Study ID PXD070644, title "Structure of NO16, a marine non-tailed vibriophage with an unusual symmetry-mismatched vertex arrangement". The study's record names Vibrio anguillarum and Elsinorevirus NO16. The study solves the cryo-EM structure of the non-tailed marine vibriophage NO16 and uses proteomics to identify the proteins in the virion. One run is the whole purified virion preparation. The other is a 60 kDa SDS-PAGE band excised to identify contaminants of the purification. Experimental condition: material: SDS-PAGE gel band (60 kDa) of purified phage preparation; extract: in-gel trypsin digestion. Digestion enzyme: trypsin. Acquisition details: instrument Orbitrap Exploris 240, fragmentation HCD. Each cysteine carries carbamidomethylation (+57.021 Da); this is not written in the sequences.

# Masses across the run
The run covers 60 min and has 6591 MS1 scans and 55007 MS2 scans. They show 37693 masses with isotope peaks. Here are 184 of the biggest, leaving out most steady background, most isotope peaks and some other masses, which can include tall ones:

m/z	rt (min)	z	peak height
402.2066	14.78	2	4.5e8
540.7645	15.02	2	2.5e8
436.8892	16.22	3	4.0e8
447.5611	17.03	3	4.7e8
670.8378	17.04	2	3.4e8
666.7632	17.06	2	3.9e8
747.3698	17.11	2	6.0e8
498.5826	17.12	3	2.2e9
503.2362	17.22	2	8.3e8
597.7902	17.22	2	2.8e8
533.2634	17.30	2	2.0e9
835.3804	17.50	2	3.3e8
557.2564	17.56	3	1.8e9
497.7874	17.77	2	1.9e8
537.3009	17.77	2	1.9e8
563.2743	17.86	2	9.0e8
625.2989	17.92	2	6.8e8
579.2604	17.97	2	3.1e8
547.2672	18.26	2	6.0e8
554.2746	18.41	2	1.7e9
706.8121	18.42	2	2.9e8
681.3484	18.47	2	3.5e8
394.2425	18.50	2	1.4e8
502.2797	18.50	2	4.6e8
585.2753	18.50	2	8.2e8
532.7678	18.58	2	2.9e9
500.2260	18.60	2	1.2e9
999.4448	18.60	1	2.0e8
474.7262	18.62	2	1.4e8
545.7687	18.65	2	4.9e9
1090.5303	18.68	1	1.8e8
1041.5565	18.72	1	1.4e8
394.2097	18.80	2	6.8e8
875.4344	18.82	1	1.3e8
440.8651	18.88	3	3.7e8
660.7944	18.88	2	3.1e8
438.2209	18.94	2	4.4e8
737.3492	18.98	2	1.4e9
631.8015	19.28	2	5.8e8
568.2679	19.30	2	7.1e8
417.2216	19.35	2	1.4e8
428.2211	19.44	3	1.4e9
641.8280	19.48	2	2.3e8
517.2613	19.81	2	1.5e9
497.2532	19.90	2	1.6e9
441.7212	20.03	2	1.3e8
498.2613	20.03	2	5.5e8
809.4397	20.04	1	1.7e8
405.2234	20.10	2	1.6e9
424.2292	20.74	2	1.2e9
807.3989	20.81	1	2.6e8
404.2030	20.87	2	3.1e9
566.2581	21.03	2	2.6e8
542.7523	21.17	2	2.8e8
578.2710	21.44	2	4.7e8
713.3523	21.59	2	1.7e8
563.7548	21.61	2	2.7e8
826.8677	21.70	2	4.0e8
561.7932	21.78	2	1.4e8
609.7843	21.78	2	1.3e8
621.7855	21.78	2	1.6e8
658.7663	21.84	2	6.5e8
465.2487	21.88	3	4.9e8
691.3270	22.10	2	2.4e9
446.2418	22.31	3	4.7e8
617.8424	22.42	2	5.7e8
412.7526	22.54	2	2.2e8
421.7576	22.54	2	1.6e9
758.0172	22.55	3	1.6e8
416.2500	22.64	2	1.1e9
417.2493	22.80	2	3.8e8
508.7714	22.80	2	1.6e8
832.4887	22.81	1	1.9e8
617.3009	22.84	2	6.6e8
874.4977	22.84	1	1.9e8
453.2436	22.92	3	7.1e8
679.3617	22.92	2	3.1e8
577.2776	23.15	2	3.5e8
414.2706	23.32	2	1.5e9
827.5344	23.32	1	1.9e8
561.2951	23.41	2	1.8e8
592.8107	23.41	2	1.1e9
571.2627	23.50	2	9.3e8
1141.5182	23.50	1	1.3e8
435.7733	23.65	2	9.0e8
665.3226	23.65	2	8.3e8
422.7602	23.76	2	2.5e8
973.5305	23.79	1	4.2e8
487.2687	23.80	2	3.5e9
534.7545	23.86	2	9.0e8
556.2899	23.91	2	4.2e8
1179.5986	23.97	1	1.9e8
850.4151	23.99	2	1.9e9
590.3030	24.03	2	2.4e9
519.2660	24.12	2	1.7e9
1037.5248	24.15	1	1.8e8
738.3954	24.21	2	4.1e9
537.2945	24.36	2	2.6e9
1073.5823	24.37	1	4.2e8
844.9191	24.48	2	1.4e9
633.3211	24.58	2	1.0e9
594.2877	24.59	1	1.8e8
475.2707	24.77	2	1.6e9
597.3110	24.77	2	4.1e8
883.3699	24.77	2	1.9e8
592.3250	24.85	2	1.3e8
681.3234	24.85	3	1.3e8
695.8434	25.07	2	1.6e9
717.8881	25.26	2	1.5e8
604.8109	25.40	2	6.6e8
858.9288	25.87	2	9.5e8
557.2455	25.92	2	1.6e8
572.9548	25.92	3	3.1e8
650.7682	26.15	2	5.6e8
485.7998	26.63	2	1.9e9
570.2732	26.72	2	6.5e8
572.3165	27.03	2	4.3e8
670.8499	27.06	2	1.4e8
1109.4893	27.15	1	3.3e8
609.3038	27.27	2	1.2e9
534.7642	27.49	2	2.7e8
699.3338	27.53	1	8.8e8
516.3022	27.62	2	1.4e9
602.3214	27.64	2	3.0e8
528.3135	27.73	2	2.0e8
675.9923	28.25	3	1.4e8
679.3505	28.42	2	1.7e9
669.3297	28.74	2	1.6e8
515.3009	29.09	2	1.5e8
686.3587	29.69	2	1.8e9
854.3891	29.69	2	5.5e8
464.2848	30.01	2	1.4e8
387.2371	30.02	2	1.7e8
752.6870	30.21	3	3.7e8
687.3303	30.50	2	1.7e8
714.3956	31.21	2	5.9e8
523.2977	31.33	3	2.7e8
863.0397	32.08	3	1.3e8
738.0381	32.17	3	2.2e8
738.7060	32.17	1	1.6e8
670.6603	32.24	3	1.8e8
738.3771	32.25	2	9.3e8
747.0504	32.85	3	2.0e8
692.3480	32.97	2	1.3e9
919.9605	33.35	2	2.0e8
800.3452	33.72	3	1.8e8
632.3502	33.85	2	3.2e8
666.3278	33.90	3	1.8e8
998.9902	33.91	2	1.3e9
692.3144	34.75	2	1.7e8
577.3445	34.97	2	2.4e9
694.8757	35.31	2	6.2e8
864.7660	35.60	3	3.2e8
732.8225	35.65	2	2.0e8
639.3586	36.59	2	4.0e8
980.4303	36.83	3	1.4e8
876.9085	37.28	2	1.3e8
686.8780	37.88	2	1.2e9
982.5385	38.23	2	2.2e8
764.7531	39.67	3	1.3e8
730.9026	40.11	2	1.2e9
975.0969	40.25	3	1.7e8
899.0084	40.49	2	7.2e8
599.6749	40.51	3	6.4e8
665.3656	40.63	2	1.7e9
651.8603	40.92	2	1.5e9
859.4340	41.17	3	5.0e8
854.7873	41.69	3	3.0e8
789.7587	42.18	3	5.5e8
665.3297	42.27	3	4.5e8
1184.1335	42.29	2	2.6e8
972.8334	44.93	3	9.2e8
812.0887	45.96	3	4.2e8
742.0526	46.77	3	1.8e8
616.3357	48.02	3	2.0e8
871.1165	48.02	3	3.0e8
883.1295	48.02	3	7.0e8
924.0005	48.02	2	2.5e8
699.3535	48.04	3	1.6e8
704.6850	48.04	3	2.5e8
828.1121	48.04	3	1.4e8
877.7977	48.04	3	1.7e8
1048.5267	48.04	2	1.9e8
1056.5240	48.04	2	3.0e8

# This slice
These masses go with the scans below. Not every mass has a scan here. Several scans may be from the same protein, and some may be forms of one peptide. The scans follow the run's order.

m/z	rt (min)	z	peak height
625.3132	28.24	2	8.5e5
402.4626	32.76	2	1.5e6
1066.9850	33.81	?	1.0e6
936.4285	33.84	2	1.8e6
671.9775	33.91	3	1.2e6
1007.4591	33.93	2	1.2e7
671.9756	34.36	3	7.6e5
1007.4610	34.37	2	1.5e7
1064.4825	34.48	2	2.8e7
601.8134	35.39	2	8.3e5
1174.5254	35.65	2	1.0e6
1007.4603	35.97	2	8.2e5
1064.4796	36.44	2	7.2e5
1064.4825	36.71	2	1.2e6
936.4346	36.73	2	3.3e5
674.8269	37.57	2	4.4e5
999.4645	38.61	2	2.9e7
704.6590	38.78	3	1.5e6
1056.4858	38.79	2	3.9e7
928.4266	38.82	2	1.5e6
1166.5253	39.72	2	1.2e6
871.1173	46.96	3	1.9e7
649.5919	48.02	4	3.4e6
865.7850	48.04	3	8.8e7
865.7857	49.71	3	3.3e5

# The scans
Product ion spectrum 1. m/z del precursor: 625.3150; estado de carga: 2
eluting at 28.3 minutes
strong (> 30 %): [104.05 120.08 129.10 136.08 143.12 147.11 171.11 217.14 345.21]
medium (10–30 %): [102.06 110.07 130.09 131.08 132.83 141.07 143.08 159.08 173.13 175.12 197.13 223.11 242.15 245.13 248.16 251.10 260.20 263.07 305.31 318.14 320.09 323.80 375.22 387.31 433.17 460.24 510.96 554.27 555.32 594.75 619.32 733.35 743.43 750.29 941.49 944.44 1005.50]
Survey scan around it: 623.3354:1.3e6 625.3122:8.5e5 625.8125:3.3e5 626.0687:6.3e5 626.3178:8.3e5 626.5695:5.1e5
Putative peptide: MIDM(+15.99)GILDPTK (confidence 0.99)
Interpreted peaks:
  104.05 immonium M
  129.10 y1-H2O
  130.09 y1-NH3
  147.11 y1
  217.14 a2
  245.13 b2
  248.16 y2
  320.09 DM(+15.99)G internal
  345.21 y3
  460.24 y4
  555.32 y5-H2O
  743.43 y7
  941.49 y9-CH4SO
  1005.50 y9

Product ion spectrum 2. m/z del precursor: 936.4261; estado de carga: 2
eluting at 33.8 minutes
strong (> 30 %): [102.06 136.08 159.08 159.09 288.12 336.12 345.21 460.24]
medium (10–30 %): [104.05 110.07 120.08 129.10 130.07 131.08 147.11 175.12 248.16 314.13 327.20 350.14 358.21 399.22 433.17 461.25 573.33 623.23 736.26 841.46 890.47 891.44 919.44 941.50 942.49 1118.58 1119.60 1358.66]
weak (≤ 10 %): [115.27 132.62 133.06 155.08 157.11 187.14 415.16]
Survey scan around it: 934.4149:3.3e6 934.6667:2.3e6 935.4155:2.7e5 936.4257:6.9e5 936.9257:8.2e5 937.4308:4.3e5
Compared with scan 1, this peptide measures about 622.22 Da heavier. Shared peaks include scan 1's y1, y2, y3 and y4.
Putative peptide: TGEYGDMIDM(+15.99)GILDPTK (confidence 0.99)
Interpreted peaks:
  102.06 immonium E
  104.05 immonium M
  129.10 y1-H2O
  131.08 a2
  136.08 immonium Y
  147.11 y1
  159.08 b2
  248.16 y2
  288.12 b3
  314.13 DPT internal
  327.20 y3-H2O
  336.12 YGD internal
  345.21 y3
  350.14 GEY internal
  433.17 b4-H2O
  460.24 y4
  573.33 y5
  623.23 b6
  736.26 b7-H2O
  890.47 y8
  941.50 y9-CH4SO
  1118.58 y10

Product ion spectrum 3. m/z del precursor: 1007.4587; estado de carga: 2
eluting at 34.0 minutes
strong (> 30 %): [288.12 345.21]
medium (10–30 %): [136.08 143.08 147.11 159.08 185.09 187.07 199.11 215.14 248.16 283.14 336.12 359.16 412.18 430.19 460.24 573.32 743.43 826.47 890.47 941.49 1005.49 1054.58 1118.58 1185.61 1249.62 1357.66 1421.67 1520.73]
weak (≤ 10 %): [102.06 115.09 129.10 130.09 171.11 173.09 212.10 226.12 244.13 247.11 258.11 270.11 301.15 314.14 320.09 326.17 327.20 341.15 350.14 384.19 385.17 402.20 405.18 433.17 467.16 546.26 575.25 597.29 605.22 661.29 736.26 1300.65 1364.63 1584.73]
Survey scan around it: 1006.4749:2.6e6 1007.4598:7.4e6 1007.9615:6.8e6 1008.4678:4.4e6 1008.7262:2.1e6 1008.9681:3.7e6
Relative to scan 2, the neutral mass is about 142.07 Da heavier. The peaks in common include scan 2's y1, y2, y3, y4, y5, y8 and y10. Shifted by that mass: that scan's b2 to 301.15 (b4 here), b3 to 430.19 (b5 here).
Putative peptide: AATGEYGDMIDM(+15.99)GILDPTK (confidence 0.99)
Interpreted peaks:
  102.06 immonium E
  115.09 a2
  129.10 y1-H2O
  130.09 y1-NH3
  136.08 immonium Y
  143.08 b2
  147.11 y1
  159.08 TG internal
  171.11 GI internal
  173.09 AT internal
  187.07 GE internal
  199.11 PT internal
  226.12 b3-H2O
  244.13 b3
  248.16 y2
  270.11 TGE-H2O internal
  283.14 b4-H2O
  288.12 TGE internal
  301.15 b4
  314.14 DPT internal
  320.09 DM(+15.99)G internal
  326.17 LDP internal
  327.20 y3-H2O
  336.12 YGD internal
  345.21 y3
  350.14 GEY internal
  359.16 ATGE internal
  402.20 a5
  412.18 b5-H2O
  430.19 b5
  433.17 IDM(+15.99)G internal
  460.24 y4
  467.16 YGDM internal
  573.32 y5
  575.25 b6-H2O
  743.43 y7
  826.47 y8-CH4SO
  890.47 y8
  941.49 y9-CH4SO
  1005.49 y9
  1054.58 y10-CH4SO
  1118.58 y10
  1249.62 y11
  1300.65 y12-CH4SO
  1357.66 y13-CH4SO
  1364.63 y12
  1421.67 y13
  1520.73 y14-CH4SO
  1584.73 y14

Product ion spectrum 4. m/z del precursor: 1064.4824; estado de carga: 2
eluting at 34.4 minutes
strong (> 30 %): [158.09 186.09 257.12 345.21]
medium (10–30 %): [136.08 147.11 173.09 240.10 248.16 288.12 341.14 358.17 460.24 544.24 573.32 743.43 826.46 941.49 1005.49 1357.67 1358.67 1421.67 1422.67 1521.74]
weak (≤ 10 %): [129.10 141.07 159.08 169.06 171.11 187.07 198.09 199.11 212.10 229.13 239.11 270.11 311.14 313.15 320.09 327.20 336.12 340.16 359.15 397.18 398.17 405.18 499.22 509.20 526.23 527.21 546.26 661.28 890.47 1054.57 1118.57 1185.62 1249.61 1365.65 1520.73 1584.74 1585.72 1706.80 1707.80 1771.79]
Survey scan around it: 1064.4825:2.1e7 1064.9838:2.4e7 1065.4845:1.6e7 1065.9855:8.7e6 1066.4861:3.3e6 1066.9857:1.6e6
Compared with scan 3, the neutral mass is about 114.05 Da heavier. Recurring here: scan 3's y5, y7, y8, y9, y10, y11, y13 and y14. Moved by the same mass: that scan's b2 to 257.12 (b3 here), b3 to 358.17 (b4 here), b5 to 544.24 (b6 here).
Putative peptide: NAATGEYGDMIDM(+15.99)GILDPTK (confidence 0.99)
Interpreted peaks:
  129.10 y1-H2O
  136.08 immonium Y
  141.07 TG-H2O internal
  147.11 y1
  158.09 a2
  159.08 TG internal
  169.06 b2-NH3
  171.11 GI internal
  173.09 AT internal
  186.09 b2
  187.07 GE internal
  199.11 PT internal
  229.13 a3
  239.11 b3-H2O
  240.10 b3-NH3
  248.16 y2
  257.12 b3
  270.11 TGE-H2O internal
  288.12 TGE internal
  320.09 DM(+15.99)G internal
  327.20 y3-H2O
  336.12 YGD internal
  340.16 b4-H2O
  341.14 b4-NH3
  345.21 y3
  358.17 b4
  359.15 ATGE internal
  397.18 b5-H2O
  460.24 y4
  526.23 b6-H2O
  527.21 b6-NH3
  544.24 b6
  573.32 y5
  743.43 y7
  826.46 y8-CH4SO
  890.47 y8
  941.49 y9-CH4SO
  1005.49 y9
  1054.57 y10-CH4SO
  1118.57 y10
  1185.62 y11-CH4SO
  1249.61 y11
  1357.67 y13-CH4SO
  1358.67 y13-CH4SO iso1
  1421.67 y13
  1520.73 y14-CH4SO
  1521.74 y14-CH4SO iso1
  1584.74 y14
  1706.80 y16-CH4SO
  1707.80 y16-CH4SO iso1

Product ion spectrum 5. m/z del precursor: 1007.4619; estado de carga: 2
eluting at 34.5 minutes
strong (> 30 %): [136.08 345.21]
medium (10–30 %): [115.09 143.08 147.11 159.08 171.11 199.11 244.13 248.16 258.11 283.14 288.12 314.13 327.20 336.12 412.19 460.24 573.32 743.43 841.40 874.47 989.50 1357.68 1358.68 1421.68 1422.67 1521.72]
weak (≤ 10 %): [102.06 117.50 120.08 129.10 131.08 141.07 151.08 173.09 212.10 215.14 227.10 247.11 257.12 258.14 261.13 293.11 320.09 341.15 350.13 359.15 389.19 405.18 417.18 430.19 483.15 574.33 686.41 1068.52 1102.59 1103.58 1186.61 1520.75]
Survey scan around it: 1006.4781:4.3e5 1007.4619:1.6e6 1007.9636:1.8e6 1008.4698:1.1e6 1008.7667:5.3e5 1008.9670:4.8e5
Same precursor as scan 3. A modification may sit on another residue here, which would move the fragments between the two sites. The peaks in common include that scan's b5, y1, y2, y3, y4, y5, y7 and y13.
Putative peptide: AATGEYGDM(+15.99)IDMGILDPTK (confidence 0.99)
Interpreted peaks:
  102.06 immonium E
  115.09 a2
  129.10 y1-H2O
  131.08 TG-CO internal
  136.08 immonium Y
  141.07 TG-H2O internal
  143.08 b2
  147.11 y1
  159.08 TG internal
  171.11 GI internal
  173.09 AT internal
  199.11 PT internal
  244.13 b3
  248.16 y2
  261.13 M(+15.99)I internal
  283.14 b4-H2O
  288.12 TGE internal
  293.11 EY internal
  314.13 DPT internal
  320.09 GDM(+15.99) internal
  327.20 y3-H2O
  336.12 YGD internal
  345.21 y3
  350.13 GEY internal
  359.15 ATGE internal
  412.19 b5-H2O
  417.18 IDMG internal
  430.19 b5
  460.24 y4
  483.15 YGDM(+15.99) internal
  573.32 y5
  686.41 y6
  743.43 y7
  874.47 y8
  989.50 y9
  1102.59 y10
  1421.68 y13
  1422.67 y13 iso1

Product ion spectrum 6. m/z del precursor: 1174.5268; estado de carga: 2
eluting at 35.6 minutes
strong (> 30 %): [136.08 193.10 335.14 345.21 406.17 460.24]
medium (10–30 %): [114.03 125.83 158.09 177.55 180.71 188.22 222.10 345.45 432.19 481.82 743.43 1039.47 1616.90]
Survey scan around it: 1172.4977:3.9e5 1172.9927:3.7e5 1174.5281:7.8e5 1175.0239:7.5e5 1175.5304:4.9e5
Putative peptide: GYNAATGEYGDM(+15.99)IDMGILDPTK (confidence 0.35); or GYNAATGEYGDMIDM(+15.99)GILDPTK (confidence 0.25); or anything else (confidence 0.40)
The site of the modification is ambiguous.
Interpreted peaks for the leading candidate:
  136.08 immonium Y
  193.10 a2
  335.14 b3
  345.21 y3
  406.17 b4
  460.24 y4
  743.43 y7

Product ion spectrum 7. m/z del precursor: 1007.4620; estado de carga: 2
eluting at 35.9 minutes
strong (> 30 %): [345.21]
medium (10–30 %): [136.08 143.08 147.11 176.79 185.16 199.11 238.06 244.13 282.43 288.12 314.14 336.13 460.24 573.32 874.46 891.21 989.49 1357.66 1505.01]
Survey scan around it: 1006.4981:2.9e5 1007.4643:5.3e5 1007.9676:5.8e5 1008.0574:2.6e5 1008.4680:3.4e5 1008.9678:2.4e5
The same precursor as scan 5. Shared peaks include that scan's b2, b3, y1, y3, y4, y5, y8 and y9.
Putative peptide: AATGEYGDM(+15.99)IDMGILDPTK (confidence 0.90)
Interpreted peaks:
  136.08 immonium Y
  143.08 b2
  147.11 y1
  199.11 PT internal
  244.13 b3
  314.14 DPT internal
  345.21 y3
  460.24 y4
  573.32 y5
  874.46 y8
  989.49 y9
  1357.66 y13-CH4SO

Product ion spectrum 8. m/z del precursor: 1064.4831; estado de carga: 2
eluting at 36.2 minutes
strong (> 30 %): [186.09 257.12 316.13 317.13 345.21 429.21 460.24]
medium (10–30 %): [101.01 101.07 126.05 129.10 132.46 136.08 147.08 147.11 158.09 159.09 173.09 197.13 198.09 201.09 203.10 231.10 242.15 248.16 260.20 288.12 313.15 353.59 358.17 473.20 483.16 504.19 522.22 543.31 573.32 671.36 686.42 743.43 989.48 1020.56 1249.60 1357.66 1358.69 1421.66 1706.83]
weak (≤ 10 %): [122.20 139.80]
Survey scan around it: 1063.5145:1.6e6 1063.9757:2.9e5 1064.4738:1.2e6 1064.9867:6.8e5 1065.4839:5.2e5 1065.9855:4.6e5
The same precursor as scan 4, but 2 min later. A modification may sit on another residue here, which would move the fragments between the two sites. Shared peaks include that scan's y1, y2, y3, y4, y5, y7, y11 and y13.
Putative peptide: NAATGEYGDM(+15.99)IDMGILDPTK (confidence 0.85); or NAATGEYGDMIDM(+15.99)GILDPTK (confidence 0.15)
The site of the modification is ambiguous.
Interpreted peaks for the leading candidate:
  129.10 y1-H2O
  136.08 immonium Y
  147.11 y1
  158.09 a2
  173.09 AT internal
  186.09 b2
  248.16 y2
  257.12 b3
  345.21 y3
  358.17 b4
  460.24 y4
  573.32 y5
  743.43 y7
  1249.60 y11
  1357.66 y13-CH4SO
  1421.66 y13

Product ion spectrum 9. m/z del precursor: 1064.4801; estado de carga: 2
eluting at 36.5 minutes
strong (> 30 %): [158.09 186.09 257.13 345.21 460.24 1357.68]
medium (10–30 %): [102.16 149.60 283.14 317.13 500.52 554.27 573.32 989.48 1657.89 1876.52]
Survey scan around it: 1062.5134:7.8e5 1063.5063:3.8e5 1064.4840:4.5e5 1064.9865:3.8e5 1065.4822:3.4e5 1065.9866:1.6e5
The same precursor as scan 4, but 2 min later. A modification may sit on another residue here, which would move the fragments between the two sites. Recurring here: that scan's b2, b3, y3, y4 and y5.
Putative peptide: NAATGEYGDM(+15.99)IDMGILDPTK (confidence 0.75); or NAATGEYGDMIDM(+15.99)GILDPTK (confidence 0.15)
The site of the modification is ambiguous.
Interpreted peaks for the leading candidate:
  158.09 a2
  186.09 b2
  257.13 b3
  345.21 y3
  460.24 y4
  573.32 y5
  989.48 y9

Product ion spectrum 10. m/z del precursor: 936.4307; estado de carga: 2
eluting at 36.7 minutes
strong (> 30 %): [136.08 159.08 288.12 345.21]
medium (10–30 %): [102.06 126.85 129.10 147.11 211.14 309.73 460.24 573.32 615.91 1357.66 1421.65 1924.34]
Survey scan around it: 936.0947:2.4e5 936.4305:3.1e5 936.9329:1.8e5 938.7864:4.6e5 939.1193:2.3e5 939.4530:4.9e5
Putative peptide: TGEYGDMIDM(+15.99)GILDPTK (confidence 0.45); or TGEYGDM(+15.99)IDMGILDPTK (confidence 0.45)
The site of the modification is ambiguous.
Interpreted peaks for the leading candidate:
  102.06 immonium E
  129.10 y1-H2O
  136.08 immonium Y
  147.11 y1
  159.08 b2
  288.12 b3
  345.21 y3
  460.24 y4
  573.32 y5
  1357.66 y13-CH4SO
  1421.65 y13

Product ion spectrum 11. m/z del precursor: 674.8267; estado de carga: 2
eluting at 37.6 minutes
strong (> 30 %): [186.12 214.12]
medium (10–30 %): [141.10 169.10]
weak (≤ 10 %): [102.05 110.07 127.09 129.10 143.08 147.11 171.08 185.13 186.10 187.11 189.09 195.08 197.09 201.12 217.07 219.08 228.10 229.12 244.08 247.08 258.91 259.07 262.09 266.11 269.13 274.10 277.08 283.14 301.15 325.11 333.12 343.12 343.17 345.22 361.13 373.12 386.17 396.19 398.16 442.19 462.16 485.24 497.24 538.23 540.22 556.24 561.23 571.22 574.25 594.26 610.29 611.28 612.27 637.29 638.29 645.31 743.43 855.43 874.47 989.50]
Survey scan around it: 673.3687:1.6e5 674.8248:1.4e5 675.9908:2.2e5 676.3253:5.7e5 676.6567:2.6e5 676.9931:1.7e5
Relative to scan 1, the neutral mass is about 99.02 Da heavier. Recurring here: that scan's y1, y3 and y7.
Putative peptide: DMIDMGILDPTK (confidence 0.80); or anything else (confidence 0.20)
Interpreted peaks:
  129.10 y1-H2O
  147.11 y1
  219.08 a2
  247.08 b2
  345.22 y3
  743.43 y7
  874.47 y8
  989.50 y9

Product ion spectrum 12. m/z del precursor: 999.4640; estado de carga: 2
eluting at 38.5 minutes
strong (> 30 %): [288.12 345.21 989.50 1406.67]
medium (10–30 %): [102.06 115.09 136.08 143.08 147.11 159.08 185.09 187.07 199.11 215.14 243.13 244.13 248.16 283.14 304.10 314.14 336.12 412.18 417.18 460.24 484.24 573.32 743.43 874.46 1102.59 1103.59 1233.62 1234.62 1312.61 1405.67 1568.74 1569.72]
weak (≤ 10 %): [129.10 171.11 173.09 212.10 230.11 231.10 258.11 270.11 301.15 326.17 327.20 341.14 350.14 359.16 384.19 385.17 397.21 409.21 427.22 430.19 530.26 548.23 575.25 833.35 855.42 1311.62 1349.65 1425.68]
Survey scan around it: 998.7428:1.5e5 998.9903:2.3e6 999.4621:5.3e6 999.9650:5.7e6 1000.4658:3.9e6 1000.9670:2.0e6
Relative to scan 3, the neutral mass is about 15.99 Da lighter. The peaks in common include scan 3's b4, b5, y1, y2, y3, y4, y5 and y7. Moved by the same mass: that scan's y8 to 874.46, y9 to 989.50, y10 to 1102.59, y11 to 1233.62, y13 to 1405.67.
Putative peptide: AATGEYGDMIDMGILDPTK (confidence 0.99)
Interpreted peaks:
  102.06 immonium E
  115.09 a2
  129.10 y1-H2O
  136.08 immonium Y
  143.08 b2
  147.11 y1
  159.08 TG internal
  171.11 GI internal
  173.09 AT internal
  187.07 GE internal
  199.11 PT internal
  212.10 ATG-H2O internal
  230.11 ATG internal
  244.13 b3
  248.16 y2
  270.11 TGE-H2O internal
  283.14 b4-H2O
  288.12 TGE internal
  301.15 b4
  304.10 GDM internal
  314.14 DPT internal
  326.17 LDP internal
  327.20 y3-H2O
  336.12 YGD internal
  345.21 y3
  350.14 GEY internal
  359.16 ATGE internal
  412.18 b5-H2O
  417.18 GDMI internal
  427.22 LDPT internal
  430.19 b5
  460.24 y4
  573.32 y5
  575.25 b6-H2O
  743.43 y7
  874.46 y8
  989.50 y9
  1102.59 y10
  1233.62 y11
  1234.62 y11 iso1
  1405.67 y13
  1406.67 y13 iso1
  1568.74 y14

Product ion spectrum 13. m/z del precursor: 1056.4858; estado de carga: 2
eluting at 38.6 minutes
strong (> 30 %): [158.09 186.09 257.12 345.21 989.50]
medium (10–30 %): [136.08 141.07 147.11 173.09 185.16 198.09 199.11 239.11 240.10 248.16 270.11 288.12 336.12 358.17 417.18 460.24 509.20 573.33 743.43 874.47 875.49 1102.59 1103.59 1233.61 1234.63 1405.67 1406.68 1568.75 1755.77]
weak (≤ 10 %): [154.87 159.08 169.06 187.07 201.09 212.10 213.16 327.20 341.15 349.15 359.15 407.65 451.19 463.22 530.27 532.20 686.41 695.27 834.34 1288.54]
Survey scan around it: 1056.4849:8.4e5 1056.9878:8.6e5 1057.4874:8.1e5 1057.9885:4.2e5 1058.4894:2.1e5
Against scan 4, this peptide measures about 15.99 Da lighter. Recurring here: scan 4's b3, b4, y1, y2, y3, y4, y5 and y7. Shifted by that mass: that scan's y8 to 874.47, y9 to 989.50, y10 to 1102.59, y11 to 1233.61, y13 to 1405.67.
Putative peptide: NAATGEYGDMIDMGILDPTK (confidence 0.99)
Interpreted peaks:
  136.08 immonium Y
  141.07 TG-H2O internal
  147.11 y1
  158.09 a2
  159.08 TG internal
  169.06 b2-NH3
  173.09 AT internal
  186.09 b2
  187.07 GE internal
  199.11 PT internal
  239.11 b3-H2O
  240.10 b3-NH3
  248.16 y2
  257.12 b3
  270.11 TGE-H2O internal
  288.12 TGE internal
  327.20 y3-H2O
  336.12 YGD internal
  341.15 b4-NH3
  345.21 y3
  358.17 b4
  417.18 GDMI internal
  451.19 TGEY internal
  460.24 y4
  573.33 y5
  686.41 y6
  743.43 y7
  874.47 y8
  989.50 y9
  1102.59 y10
  1103.59 y10 iso1
  1233.61 y11
  1405.67 y13
  1406.68 y13 iso1
  1568.75 y14

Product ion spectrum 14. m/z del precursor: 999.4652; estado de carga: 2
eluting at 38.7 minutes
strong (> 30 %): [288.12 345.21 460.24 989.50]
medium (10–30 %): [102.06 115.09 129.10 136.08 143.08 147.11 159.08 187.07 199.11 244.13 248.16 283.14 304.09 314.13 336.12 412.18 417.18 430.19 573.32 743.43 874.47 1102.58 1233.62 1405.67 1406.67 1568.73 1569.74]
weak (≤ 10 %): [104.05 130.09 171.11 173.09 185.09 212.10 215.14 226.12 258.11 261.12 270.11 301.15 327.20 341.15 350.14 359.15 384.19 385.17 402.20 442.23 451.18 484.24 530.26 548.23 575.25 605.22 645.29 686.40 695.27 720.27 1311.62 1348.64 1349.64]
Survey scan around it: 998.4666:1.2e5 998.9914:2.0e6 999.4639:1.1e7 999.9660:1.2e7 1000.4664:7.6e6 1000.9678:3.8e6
The same precursor as scan 12 and at about the same time. Shared peaks include that scan's y5, y7, y8, y9, y10, y11, y13 and y14.
Putative peptide: AATGEYGDMIDMGILDPTK (confidence 0.99)
Interpreted peaks:
  102.06 immonium E
  104.05 immonium M
  115.09 a2
  129.10 y1-H2O
  130.09 y1-NH3
  136.08 immonium Y
  143.08 b2
  147.11 y1
  159.08 TG internal
  171.11 GI internal
  173.09 AT internal
  187.07 GE internal
  199.11 PT internal
  226.12 b3-H2O
  244.13 b3
  248.16 y2
  270.11 TGE-H2O internal
  283.14 b4-H2O
  288.12 TGE internal
  301.15 b4
  304.09 GDM internal
  314.13 DPT internal
  327.20 y3-H2O
  336.12 YGD internal
  345.21 y3
  350.14 GEY internal
  359.15 ATGE internal
  402.20 a5
  412.18 b5-H2O
  417.18 GDMI internal
  430.19 b5
  442.23 y4-H2O
  451.18 TGEY internal
  460.24 y4
  573.32 y5
  575.25 b6-H2O
  686.40 y6
  743.43 y7
  874.47 y8
  989.50 y9
  1102.58 y10
  1233.62 y11
  1348.64 y12
  1349.64 y12 iso1
  1405.67 y13
  1406.67 y13 iso1
  1568.73 y14
  1569.74 y14 iso1

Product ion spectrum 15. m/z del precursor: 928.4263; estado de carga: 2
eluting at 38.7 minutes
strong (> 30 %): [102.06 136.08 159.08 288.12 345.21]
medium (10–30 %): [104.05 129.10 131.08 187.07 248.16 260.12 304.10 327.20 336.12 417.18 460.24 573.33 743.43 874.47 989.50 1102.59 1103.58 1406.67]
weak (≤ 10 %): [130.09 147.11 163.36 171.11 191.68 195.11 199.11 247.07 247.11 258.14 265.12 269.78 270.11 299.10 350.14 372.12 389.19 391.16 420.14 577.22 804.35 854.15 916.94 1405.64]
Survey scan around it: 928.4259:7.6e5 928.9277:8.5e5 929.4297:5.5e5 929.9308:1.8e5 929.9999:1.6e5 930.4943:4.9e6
Compared with scan 2, this peptide measures about 16.00 Da lighter. Shared peaks include scan 2's b2, b3, y1, y2, y3, y4 and y5. Shifted by that mass: that scan's y8 to 874.47, y10 to 1102.59.
Putative peptide: TGEYGDMIDMGILDPTK (confidence 0.99)
Interpreted peaks:
  102.06 immonium E
  104.05 immonium M
  129.10 y1-H2O
  130.09 y1-NH3
  131.08 a2
  136.08 immonium Y
  147.11 y1
  159.08 b2
  171.11 GI internal
  187.07 GE internal
  199.11 PT internal
  247.07 DM internal
  248.16 y2
  260.12 a3
  270.11 b3-H2O
  288.12 b3
  304.10 GDM internal
  327.20 y3-H2O
  336.12 YGD internal
  345.21 y3
  350.14 GEY internal
  417.18 GDMI internal
  460.24 y4
  573.33 y5
  743.43 y7
  874.47 y8
  989.50 y9
  1102.59 y10

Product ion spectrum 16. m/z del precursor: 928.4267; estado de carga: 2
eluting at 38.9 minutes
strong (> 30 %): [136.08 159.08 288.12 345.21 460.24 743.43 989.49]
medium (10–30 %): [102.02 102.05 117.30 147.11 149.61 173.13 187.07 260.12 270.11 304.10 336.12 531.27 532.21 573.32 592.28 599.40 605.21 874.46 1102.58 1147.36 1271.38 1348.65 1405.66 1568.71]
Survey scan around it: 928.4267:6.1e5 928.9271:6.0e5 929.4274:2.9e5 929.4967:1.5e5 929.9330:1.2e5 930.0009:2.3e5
Same precursor as scan 15 and at about the same time. Shared peaks include that scan's y1, y3, y4, y5, y7, y8, y9 and y10.
Putative peptide: TGEYGDMIDMGILDPTK (confidence 0.99)
Interpreted peaks:
  102.05 immonium E
  136.08 immonium Y
  147.11 y1
  159.08 b2
  187.07 GE internal
  260.12 a3
  270.11 b3-H2O
  288.12 b3
  304.10 GDM internal
  336.12 YGD internal
  345.21 y3
  460.24 y4
  573.32 y5
  605.21 b6-H2O
  743.43 y7
  874.46 y8
  989.49 y9
  1102.58 y10
  1348.65 y12
  1405.66 y13
  1568.71 y14

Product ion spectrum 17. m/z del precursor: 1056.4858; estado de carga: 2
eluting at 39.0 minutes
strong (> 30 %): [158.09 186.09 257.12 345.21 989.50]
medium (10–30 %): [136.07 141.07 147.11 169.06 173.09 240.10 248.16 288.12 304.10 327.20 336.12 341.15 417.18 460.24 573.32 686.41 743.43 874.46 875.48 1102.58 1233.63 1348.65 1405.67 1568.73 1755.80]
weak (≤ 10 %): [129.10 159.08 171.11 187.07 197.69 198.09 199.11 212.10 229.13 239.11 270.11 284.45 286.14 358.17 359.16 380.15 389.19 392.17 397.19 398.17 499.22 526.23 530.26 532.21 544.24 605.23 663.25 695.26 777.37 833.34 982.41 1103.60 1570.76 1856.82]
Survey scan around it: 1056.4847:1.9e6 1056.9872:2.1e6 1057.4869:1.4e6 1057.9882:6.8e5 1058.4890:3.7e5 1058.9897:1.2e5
Same precursor as scan 13 and at about the same time. The peaks in common include scan 13's y6, y7, y8, y9, y10, y11, y13 and y14.
Putative peptide: NAATGEYGDMIDMGILDPTK (confidence 0.99)
Interpreted peaks:
  129.10 y1-H2O
  136.07 immonium Y
  141.07 TG-H2O internal
  147.11 y1
  158.09 a2
  159.08 TG internal
  169.06 b2-NH3
  171.11 GI internal
  173.09 AT internal
  186.09 b2
  187.07 GE internal
  199.11 PT internal
  229.13 a3
  239.11 b3-H2O
  240.10 b3-NH3
  248.16 y2
  257.12 b3
  270.11 TGE-H2O internal
  288.12 TGE internal
  304.10 GDM internal
  327.20 y3-H2O
  336.12 YGD internal
  341.15 b4-NH3
  345.21 y3
  358.17 b4
  397.19 b5-H2O
  398.17 b5-NH3
  417.18 GDMI internal
  460.24 y4
  526.23 b6-H2O
  544.24 b6
  573.32 y5
  686.41 y6
  743.43 y7
  874.46 y8
  989.50 y9
  1102.58 y10
  1233.63 y11
  1348.65 y12
  1405.67 y13
  1568.73 y14

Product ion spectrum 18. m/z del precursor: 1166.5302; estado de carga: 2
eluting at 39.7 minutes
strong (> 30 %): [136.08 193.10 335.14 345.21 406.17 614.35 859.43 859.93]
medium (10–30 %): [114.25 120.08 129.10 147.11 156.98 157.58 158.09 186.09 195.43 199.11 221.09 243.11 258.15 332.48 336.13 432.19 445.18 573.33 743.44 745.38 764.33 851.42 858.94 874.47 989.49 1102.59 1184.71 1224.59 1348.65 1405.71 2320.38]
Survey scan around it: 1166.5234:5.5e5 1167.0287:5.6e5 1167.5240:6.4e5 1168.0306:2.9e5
Against scan 13, the neutral mass is about 220.09 Da heavier. Shared peaks include scan 13's y1, y3, y5, y7, y8, y9 and y10. Moved by the same mass: scan 13's b2 to 406.17 (b4 here).
Putative peptide: GYNAATGEYGDMIDMGILDPTK (confidence 0.99)
Interpreted peaks:
  129.10 y1-H2O
  136.08 immonium Y
  147.11 y1
  158.09 NA-CO internal
  186.09 NA internal
  193.10 a2
  199.11 PT internal
  221.09 b2
  335.14 b3
  345.21 y3
  406.17 b4
  573.33 y5
  743.44 y7
  764.33 b8
  874.47 y8
  989.49 y9
  1102.59 y10
  1348.65 y12

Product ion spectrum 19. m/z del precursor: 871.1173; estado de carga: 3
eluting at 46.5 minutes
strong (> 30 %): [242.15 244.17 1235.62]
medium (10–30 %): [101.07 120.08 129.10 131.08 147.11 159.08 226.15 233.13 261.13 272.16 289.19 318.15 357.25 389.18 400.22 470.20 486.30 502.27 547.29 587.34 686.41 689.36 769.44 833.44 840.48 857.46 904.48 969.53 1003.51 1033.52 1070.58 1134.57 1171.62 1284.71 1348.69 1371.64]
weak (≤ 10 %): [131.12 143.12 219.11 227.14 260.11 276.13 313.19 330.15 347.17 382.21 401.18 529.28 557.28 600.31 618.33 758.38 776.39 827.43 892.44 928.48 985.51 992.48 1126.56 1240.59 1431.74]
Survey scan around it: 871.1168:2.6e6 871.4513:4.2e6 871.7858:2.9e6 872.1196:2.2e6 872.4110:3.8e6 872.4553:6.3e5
Putative peptide: SALQFAASVAGLM(+15.99)ITTEAM(+15.99)VTELPK (confidence 0.99)
Interpreted peaks:
  101.07 immonium Q
  120.08 immonium F
  129.10 y1-H2O
  131.08 a2
  147.11 y1
  159.08 b2
  219.11 FA internal
  226.15 y2-H2O
  227.14 y2-NH3
  233.13 LM(+15.99)-CO internal
  242.15 LQ internal
  244.17 y2
  261.13 LM(+15.99) internal
  272.16 b3
  276.13 QF internal
  313.19 ALQ internal
  318.15 GLM(+15.99) internal
  347.17 QFA internal
  357.25 y3
  382.21 b4-H2O
  400.22 b4
  486.30 y4
  529.28 b5-H2O
  547.29 b5
  587.34 y5
  600.31 b6-H2O
  618.33 b6
  686.41 y6
  689.36 b7
  758.38 b8-H2O
  769.44 y7-CH4SO
  776.39 b8
  833.44 y7
  840.48 y8-CH4SO
  857.46 b9-H2O
  904.48 y8
  928.48 b10-H2O
  969.53 y9-CH4SO
  985.51 b11-H2O
  1003.51 b11
  1033.52 y9
  1070.58 y10-CH4SO
  1134.57 y10
  1171.62 y11-CH4SO
  1235.62 y11
  1348.69 y12
  1431.74 y13-CH4SO

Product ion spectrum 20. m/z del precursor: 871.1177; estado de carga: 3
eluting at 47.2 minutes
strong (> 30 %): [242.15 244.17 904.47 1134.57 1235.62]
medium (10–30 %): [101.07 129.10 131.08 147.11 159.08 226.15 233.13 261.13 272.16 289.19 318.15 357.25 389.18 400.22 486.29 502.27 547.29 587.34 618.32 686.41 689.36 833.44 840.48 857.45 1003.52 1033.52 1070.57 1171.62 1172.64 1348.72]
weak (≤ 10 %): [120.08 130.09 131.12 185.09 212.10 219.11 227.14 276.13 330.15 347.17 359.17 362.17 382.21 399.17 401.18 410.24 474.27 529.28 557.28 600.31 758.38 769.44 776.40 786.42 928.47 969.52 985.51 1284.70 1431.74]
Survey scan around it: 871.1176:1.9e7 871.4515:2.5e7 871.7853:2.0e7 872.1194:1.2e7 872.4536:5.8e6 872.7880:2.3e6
The same precursor as scan 19. Shared peaks include that scan's y5, y6, y7, y8, y9, y10, y11 and y12.
Putative peptide: SALQFAASVAGLM(+15.99)ITTEAM(+15.99)VTELPK (confidence 0.99)
Interpreted peaks:
  101.07 immonium Q
  120.08 immonium F
  129.10 y1-H2O
  130.09 y1-NH3
  131.08 a2
  147.11 y1
  159.08 b2
  219.11 FA internal
  226.15 y2-H2O
  227.14 y2-NH3
  233.13 LM(+15.99)-CO internal
  242.15 LQ internal
  244.17 y2
  261.13 LM(+15.99) internal
  272.16 b3
  276.13 QF internal
  318.15 GLM(+15.99) internal
  347.17 QFA internal
  357.25 y3
  362.17 M(+15.99)IT internal
  382.21 b4-H2O
  400.22 b4
  486.29 y4
  529.28 b5-H2O
  547.29 b5
  587.34 y5
  600.31 b6-H2O
  618.32 b6
  686.41 y6
  689.36 b7
  758.38 b8-H2O
  776.40 b8
  833.44 y7
  840.48 y8-CH4SO
  857.45 b9-H2O
  904.47 y8
  969.52 y9-CH4SO
  985.51 b11-H2O
  1003.52 b11
  1033.52 y9
  1070.57 y10-CH4SO
  1134.57 y10
  1171.62 y11-CH4SO
  1235.62 y11
  1284.70 y12-CH4SO
  1348.72 y12
  1431.74 y13-CH4SO

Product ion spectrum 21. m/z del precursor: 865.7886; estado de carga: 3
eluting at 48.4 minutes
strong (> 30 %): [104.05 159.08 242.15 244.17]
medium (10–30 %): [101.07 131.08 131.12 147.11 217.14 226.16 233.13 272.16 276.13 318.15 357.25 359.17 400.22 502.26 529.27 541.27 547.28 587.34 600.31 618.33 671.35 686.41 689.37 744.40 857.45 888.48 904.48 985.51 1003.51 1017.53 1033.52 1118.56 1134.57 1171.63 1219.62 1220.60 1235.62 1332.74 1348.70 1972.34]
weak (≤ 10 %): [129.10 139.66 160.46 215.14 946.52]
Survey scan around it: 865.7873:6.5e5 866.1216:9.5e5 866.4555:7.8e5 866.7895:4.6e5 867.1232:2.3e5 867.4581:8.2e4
Relative to scan 19, the neutral mass is about 15.99 Da lighter. Recurring here: that scan's y3, y5, y6, y8, y9, y10, y11 and y12.
Putative peptide: SALQFAASVAGLMITTEAM(+15.99)VTELPK (confidence 0.98)
Interpreted peaks:
  101.07 immonium Q
  104.05 immonium M
  129.10 y1-H2O
  131.08 a2
  147.11 y1
  159.08 b2
  215.14 IT internal
  226.16 y2-H2O
  242.15 LQ internal
  244.17 y2
  272.16 b3
  276.13 QF internal
  318.15 AM(+15.99)V internal
  357.25 y3
  400.22 b4
  529.27 b5-H2O
  547.28 b5
  587.34 y5
  600.31 b6-H2O
  618.33 b6
  671.35 b7-H2O
  686.41 y6
  689.37 b7
  857.45 b9-H2O
  904.48 y8
  985.51 b11-H2O
  1003.51 b11
  1033.52 y9
  1134.57 y10
  1235.62 y11
  1348.70 y12

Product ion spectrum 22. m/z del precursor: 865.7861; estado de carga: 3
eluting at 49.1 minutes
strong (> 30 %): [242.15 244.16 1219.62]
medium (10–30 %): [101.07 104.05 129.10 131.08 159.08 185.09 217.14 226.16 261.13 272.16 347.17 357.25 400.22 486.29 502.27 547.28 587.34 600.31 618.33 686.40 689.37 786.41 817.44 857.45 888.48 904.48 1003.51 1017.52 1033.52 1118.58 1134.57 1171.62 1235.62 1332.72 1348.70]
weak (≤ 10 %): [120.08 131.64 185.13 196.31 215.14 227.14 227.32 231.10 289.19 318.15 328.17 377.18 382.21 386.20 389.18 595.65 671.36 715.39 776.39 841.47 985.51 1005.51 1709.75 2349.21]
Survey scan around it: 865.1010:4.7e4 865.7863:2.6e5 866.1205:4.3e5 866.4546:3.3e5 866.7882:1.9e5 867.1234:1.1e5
Same precursor as scan 21. A modification may sit on another residue here, which would move the fragments between the two sites. Recurring here: that scan's b5, b6, b7, b11, y2, y3, y5 and y6.
Putative peptide: SALQFAASVAGLM(+15.99)ITTEAMVTELPK (confidence 0.90); or SALQFAASVAGLMITTEAM(+15.99)VTELPK (confidence 0.10)
The site of the modification is ambiguous.
Interpreted peaks for the leading candidate:
  101.07 immonium Q
  104.05 immonium M
  120.08 immonium F
  129.10 y1-H2O
  131.08 a2
  159.08 b2
  215.14 IT internal
  226.16 y2-H2O
  227.14 y2-NH3
  231.10 TE internal
  242.15 LQ internal
  244.16 y2
  261.13 LM(+15.99) internal
  272.16 b3
  318.15 GLM(+15.99) internal
  347.17 QFA internal
  357.25 y3
  377.18 FAAS internal
  382.21 b4-H2O
  389.18 AGLM(+15.99) internal
  400.22 b4
  486.29 y4
  547.28 b5
  587.34 y5
  600.31 b6-H2O
  618.33 b6
  671.36 b7-H2O
  686.40 y6
  689.37 b7
  776.39 b8
  817.44 y7
  857.45 b9-H2O
  888.48 y8
  985.51 b11-H2O
  1003.51 b11
  1017.52 y9
  1118.58 y10
  1219.62 y11
  1332.72 y12

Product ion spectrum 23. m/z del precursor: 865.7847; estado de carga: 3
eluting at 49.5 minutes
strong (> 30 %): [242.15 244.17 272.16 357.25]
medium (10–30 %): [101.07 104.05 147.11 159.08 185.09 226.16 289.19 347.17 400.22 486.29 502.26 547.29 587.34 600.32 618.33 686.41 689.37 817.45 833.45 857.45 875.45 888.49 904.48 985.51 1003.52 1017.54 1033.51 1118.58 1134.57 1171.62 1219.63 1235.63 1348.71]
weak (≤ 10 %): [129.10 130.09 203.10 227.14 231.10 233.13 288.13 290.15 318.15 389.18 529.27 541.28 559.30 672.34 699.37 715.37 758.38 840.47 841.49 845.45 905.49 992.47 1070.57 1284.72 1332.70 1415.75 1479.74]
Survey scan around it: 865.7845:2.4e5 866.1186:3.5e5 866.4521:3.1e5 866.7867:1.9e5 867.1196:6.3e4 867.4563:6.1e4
Same precursor as scan 22 and at about the same time. Recurring here: scan 22's y5, y6, y7, y8, y9, y10, y11 and y12.
Putative peptide: SALQFAASVAGLM(+15.99)ITTEAMVTELPK (confidence 0.70); or SALQFAASVAGLMITTEAM(+15.99)VTELPK (confidence 0.30)
The site of the modification is ambiguous.
Interpreted peaks for the leading candidate:
  101.07 immonium Q
  104.05 immonium M
  129.10 y1-H2O
  130.09 y1-NH3
  147.11 y1
  159.08 b2
  185.09 TT-H2O internal
  203.10 TT internal
  226.16 y2-H2O
  227.14 y2-NH3
  231.10 TE internal
  242.15 LQ internal
  244.17 y2
  272.16 b3
  290.15 FAA internal
  318.15 GLM(+15.99) internal
  347.17 QFA internal
  357.25 y3
  400.22 b4
  486.29 y4
  529.27 b5-H2O
  547.29 b5
  587.34 y5
  600.32 b6-H2O
  618.33 b6
  672.34 b7-NH3
  686.41 y6
  689.37 b7
  758.38 b8-H2O
  817.45 y7
  857.45 b9-H2O
  875.45 b9
  888.49 y8
  985.51 b11-H2O
  1003.52 b11
  1017.54 y9
  1118.58 y10
  1219.63 y11
  1332.70 y12
  1415.75 y13-CH4SO
  1479.74 y13

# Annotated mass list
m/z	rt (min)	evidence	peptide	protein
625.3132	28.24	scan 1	MIDM(+15.99)GILDPTK	groL
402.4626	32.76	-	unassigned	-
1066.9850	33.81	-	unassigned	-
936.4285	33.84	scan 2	TGEYGDMIDM(+15.99)GILDPTK	groL
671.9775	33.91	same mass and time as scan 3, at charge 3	AATGEYGDMIDM(+15.99)GILDPTK	groL
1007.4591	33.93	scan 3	AATGEYGDMIDM(+15.99)GILDPTK	groL
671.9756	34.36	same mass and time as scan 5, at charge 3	AATGEYGDM(+15.99)IDMGILDPTK	groL
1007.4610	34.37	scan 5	AATGEYGDM(+15.99)IDMGILDPTK	groL
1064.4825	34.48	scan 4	NAATGEYGDMIDM(+15.99)GILDPTK	groL
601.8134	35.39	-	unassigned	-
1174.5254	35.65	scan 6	GYNAATGEYGDM(+15.99)IDMGILDPTK (only a guess)	groL, if the peptide is right
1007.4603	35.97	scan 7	AATGEYGDM(+15.99)IDMGILDPTK	groL
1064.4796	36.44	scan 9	NAATGEYGDM(+15.99)IDMGILDPTK (site uncertain)	groL
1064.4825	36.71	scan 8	NAATGEYGDM(+15.99)IDMGILDPTK (site uncertain)	groL
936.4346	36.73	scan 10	TGEYGDMIDM(+15.99)GILDPTK (site uncertain)	groL
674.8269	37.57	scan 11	DMIDMGILDPTK (uncertain)	groL, if the peptide is right
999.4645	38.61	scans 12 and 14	AATGEYGDMIDMGILDPTK	groL
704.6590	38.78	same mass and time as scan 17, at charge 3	NAATGEYGDMIDMGILDPTK	groL
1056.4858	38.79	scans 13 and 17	NAATGEYGDMIDMGILDPTK	groL
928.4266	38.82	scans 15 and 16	TGEYGDMIDMGILDPTK	groL
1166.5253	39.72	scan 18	GYNAATGEYGDMIDMGILDPTK	groL
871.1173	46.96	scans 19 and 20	SALQFAASVAGLM(+15.99)ITTEAM(+15.99)VTELPK	groL
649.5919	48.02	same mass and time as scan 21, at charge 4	SALQFAASVAGLMITTEAM(+15.99)VTELPK	groL
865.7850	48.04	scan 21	SALQFAASVAGLMITTEAM(+15.99)VTELPK	groL
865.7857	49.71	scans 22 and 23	SALQFAASVAGLM(+15.99)ITTEAMVTELPK (site uncertain)	groL

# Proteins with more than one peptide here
- Scans 1, 2, 3, 4, 5, 7, 8, 9, 10, 12, 13, 14, 15, 16, 17, 18, 19, 20, 21, 22 and 23: 6 peptides of Chaperonin GroEL (groL, A0ABD4KMS5). These scans cover residues 477-498 and 502-526 of its 544 residues. Scans 6 and 11 may belong here too.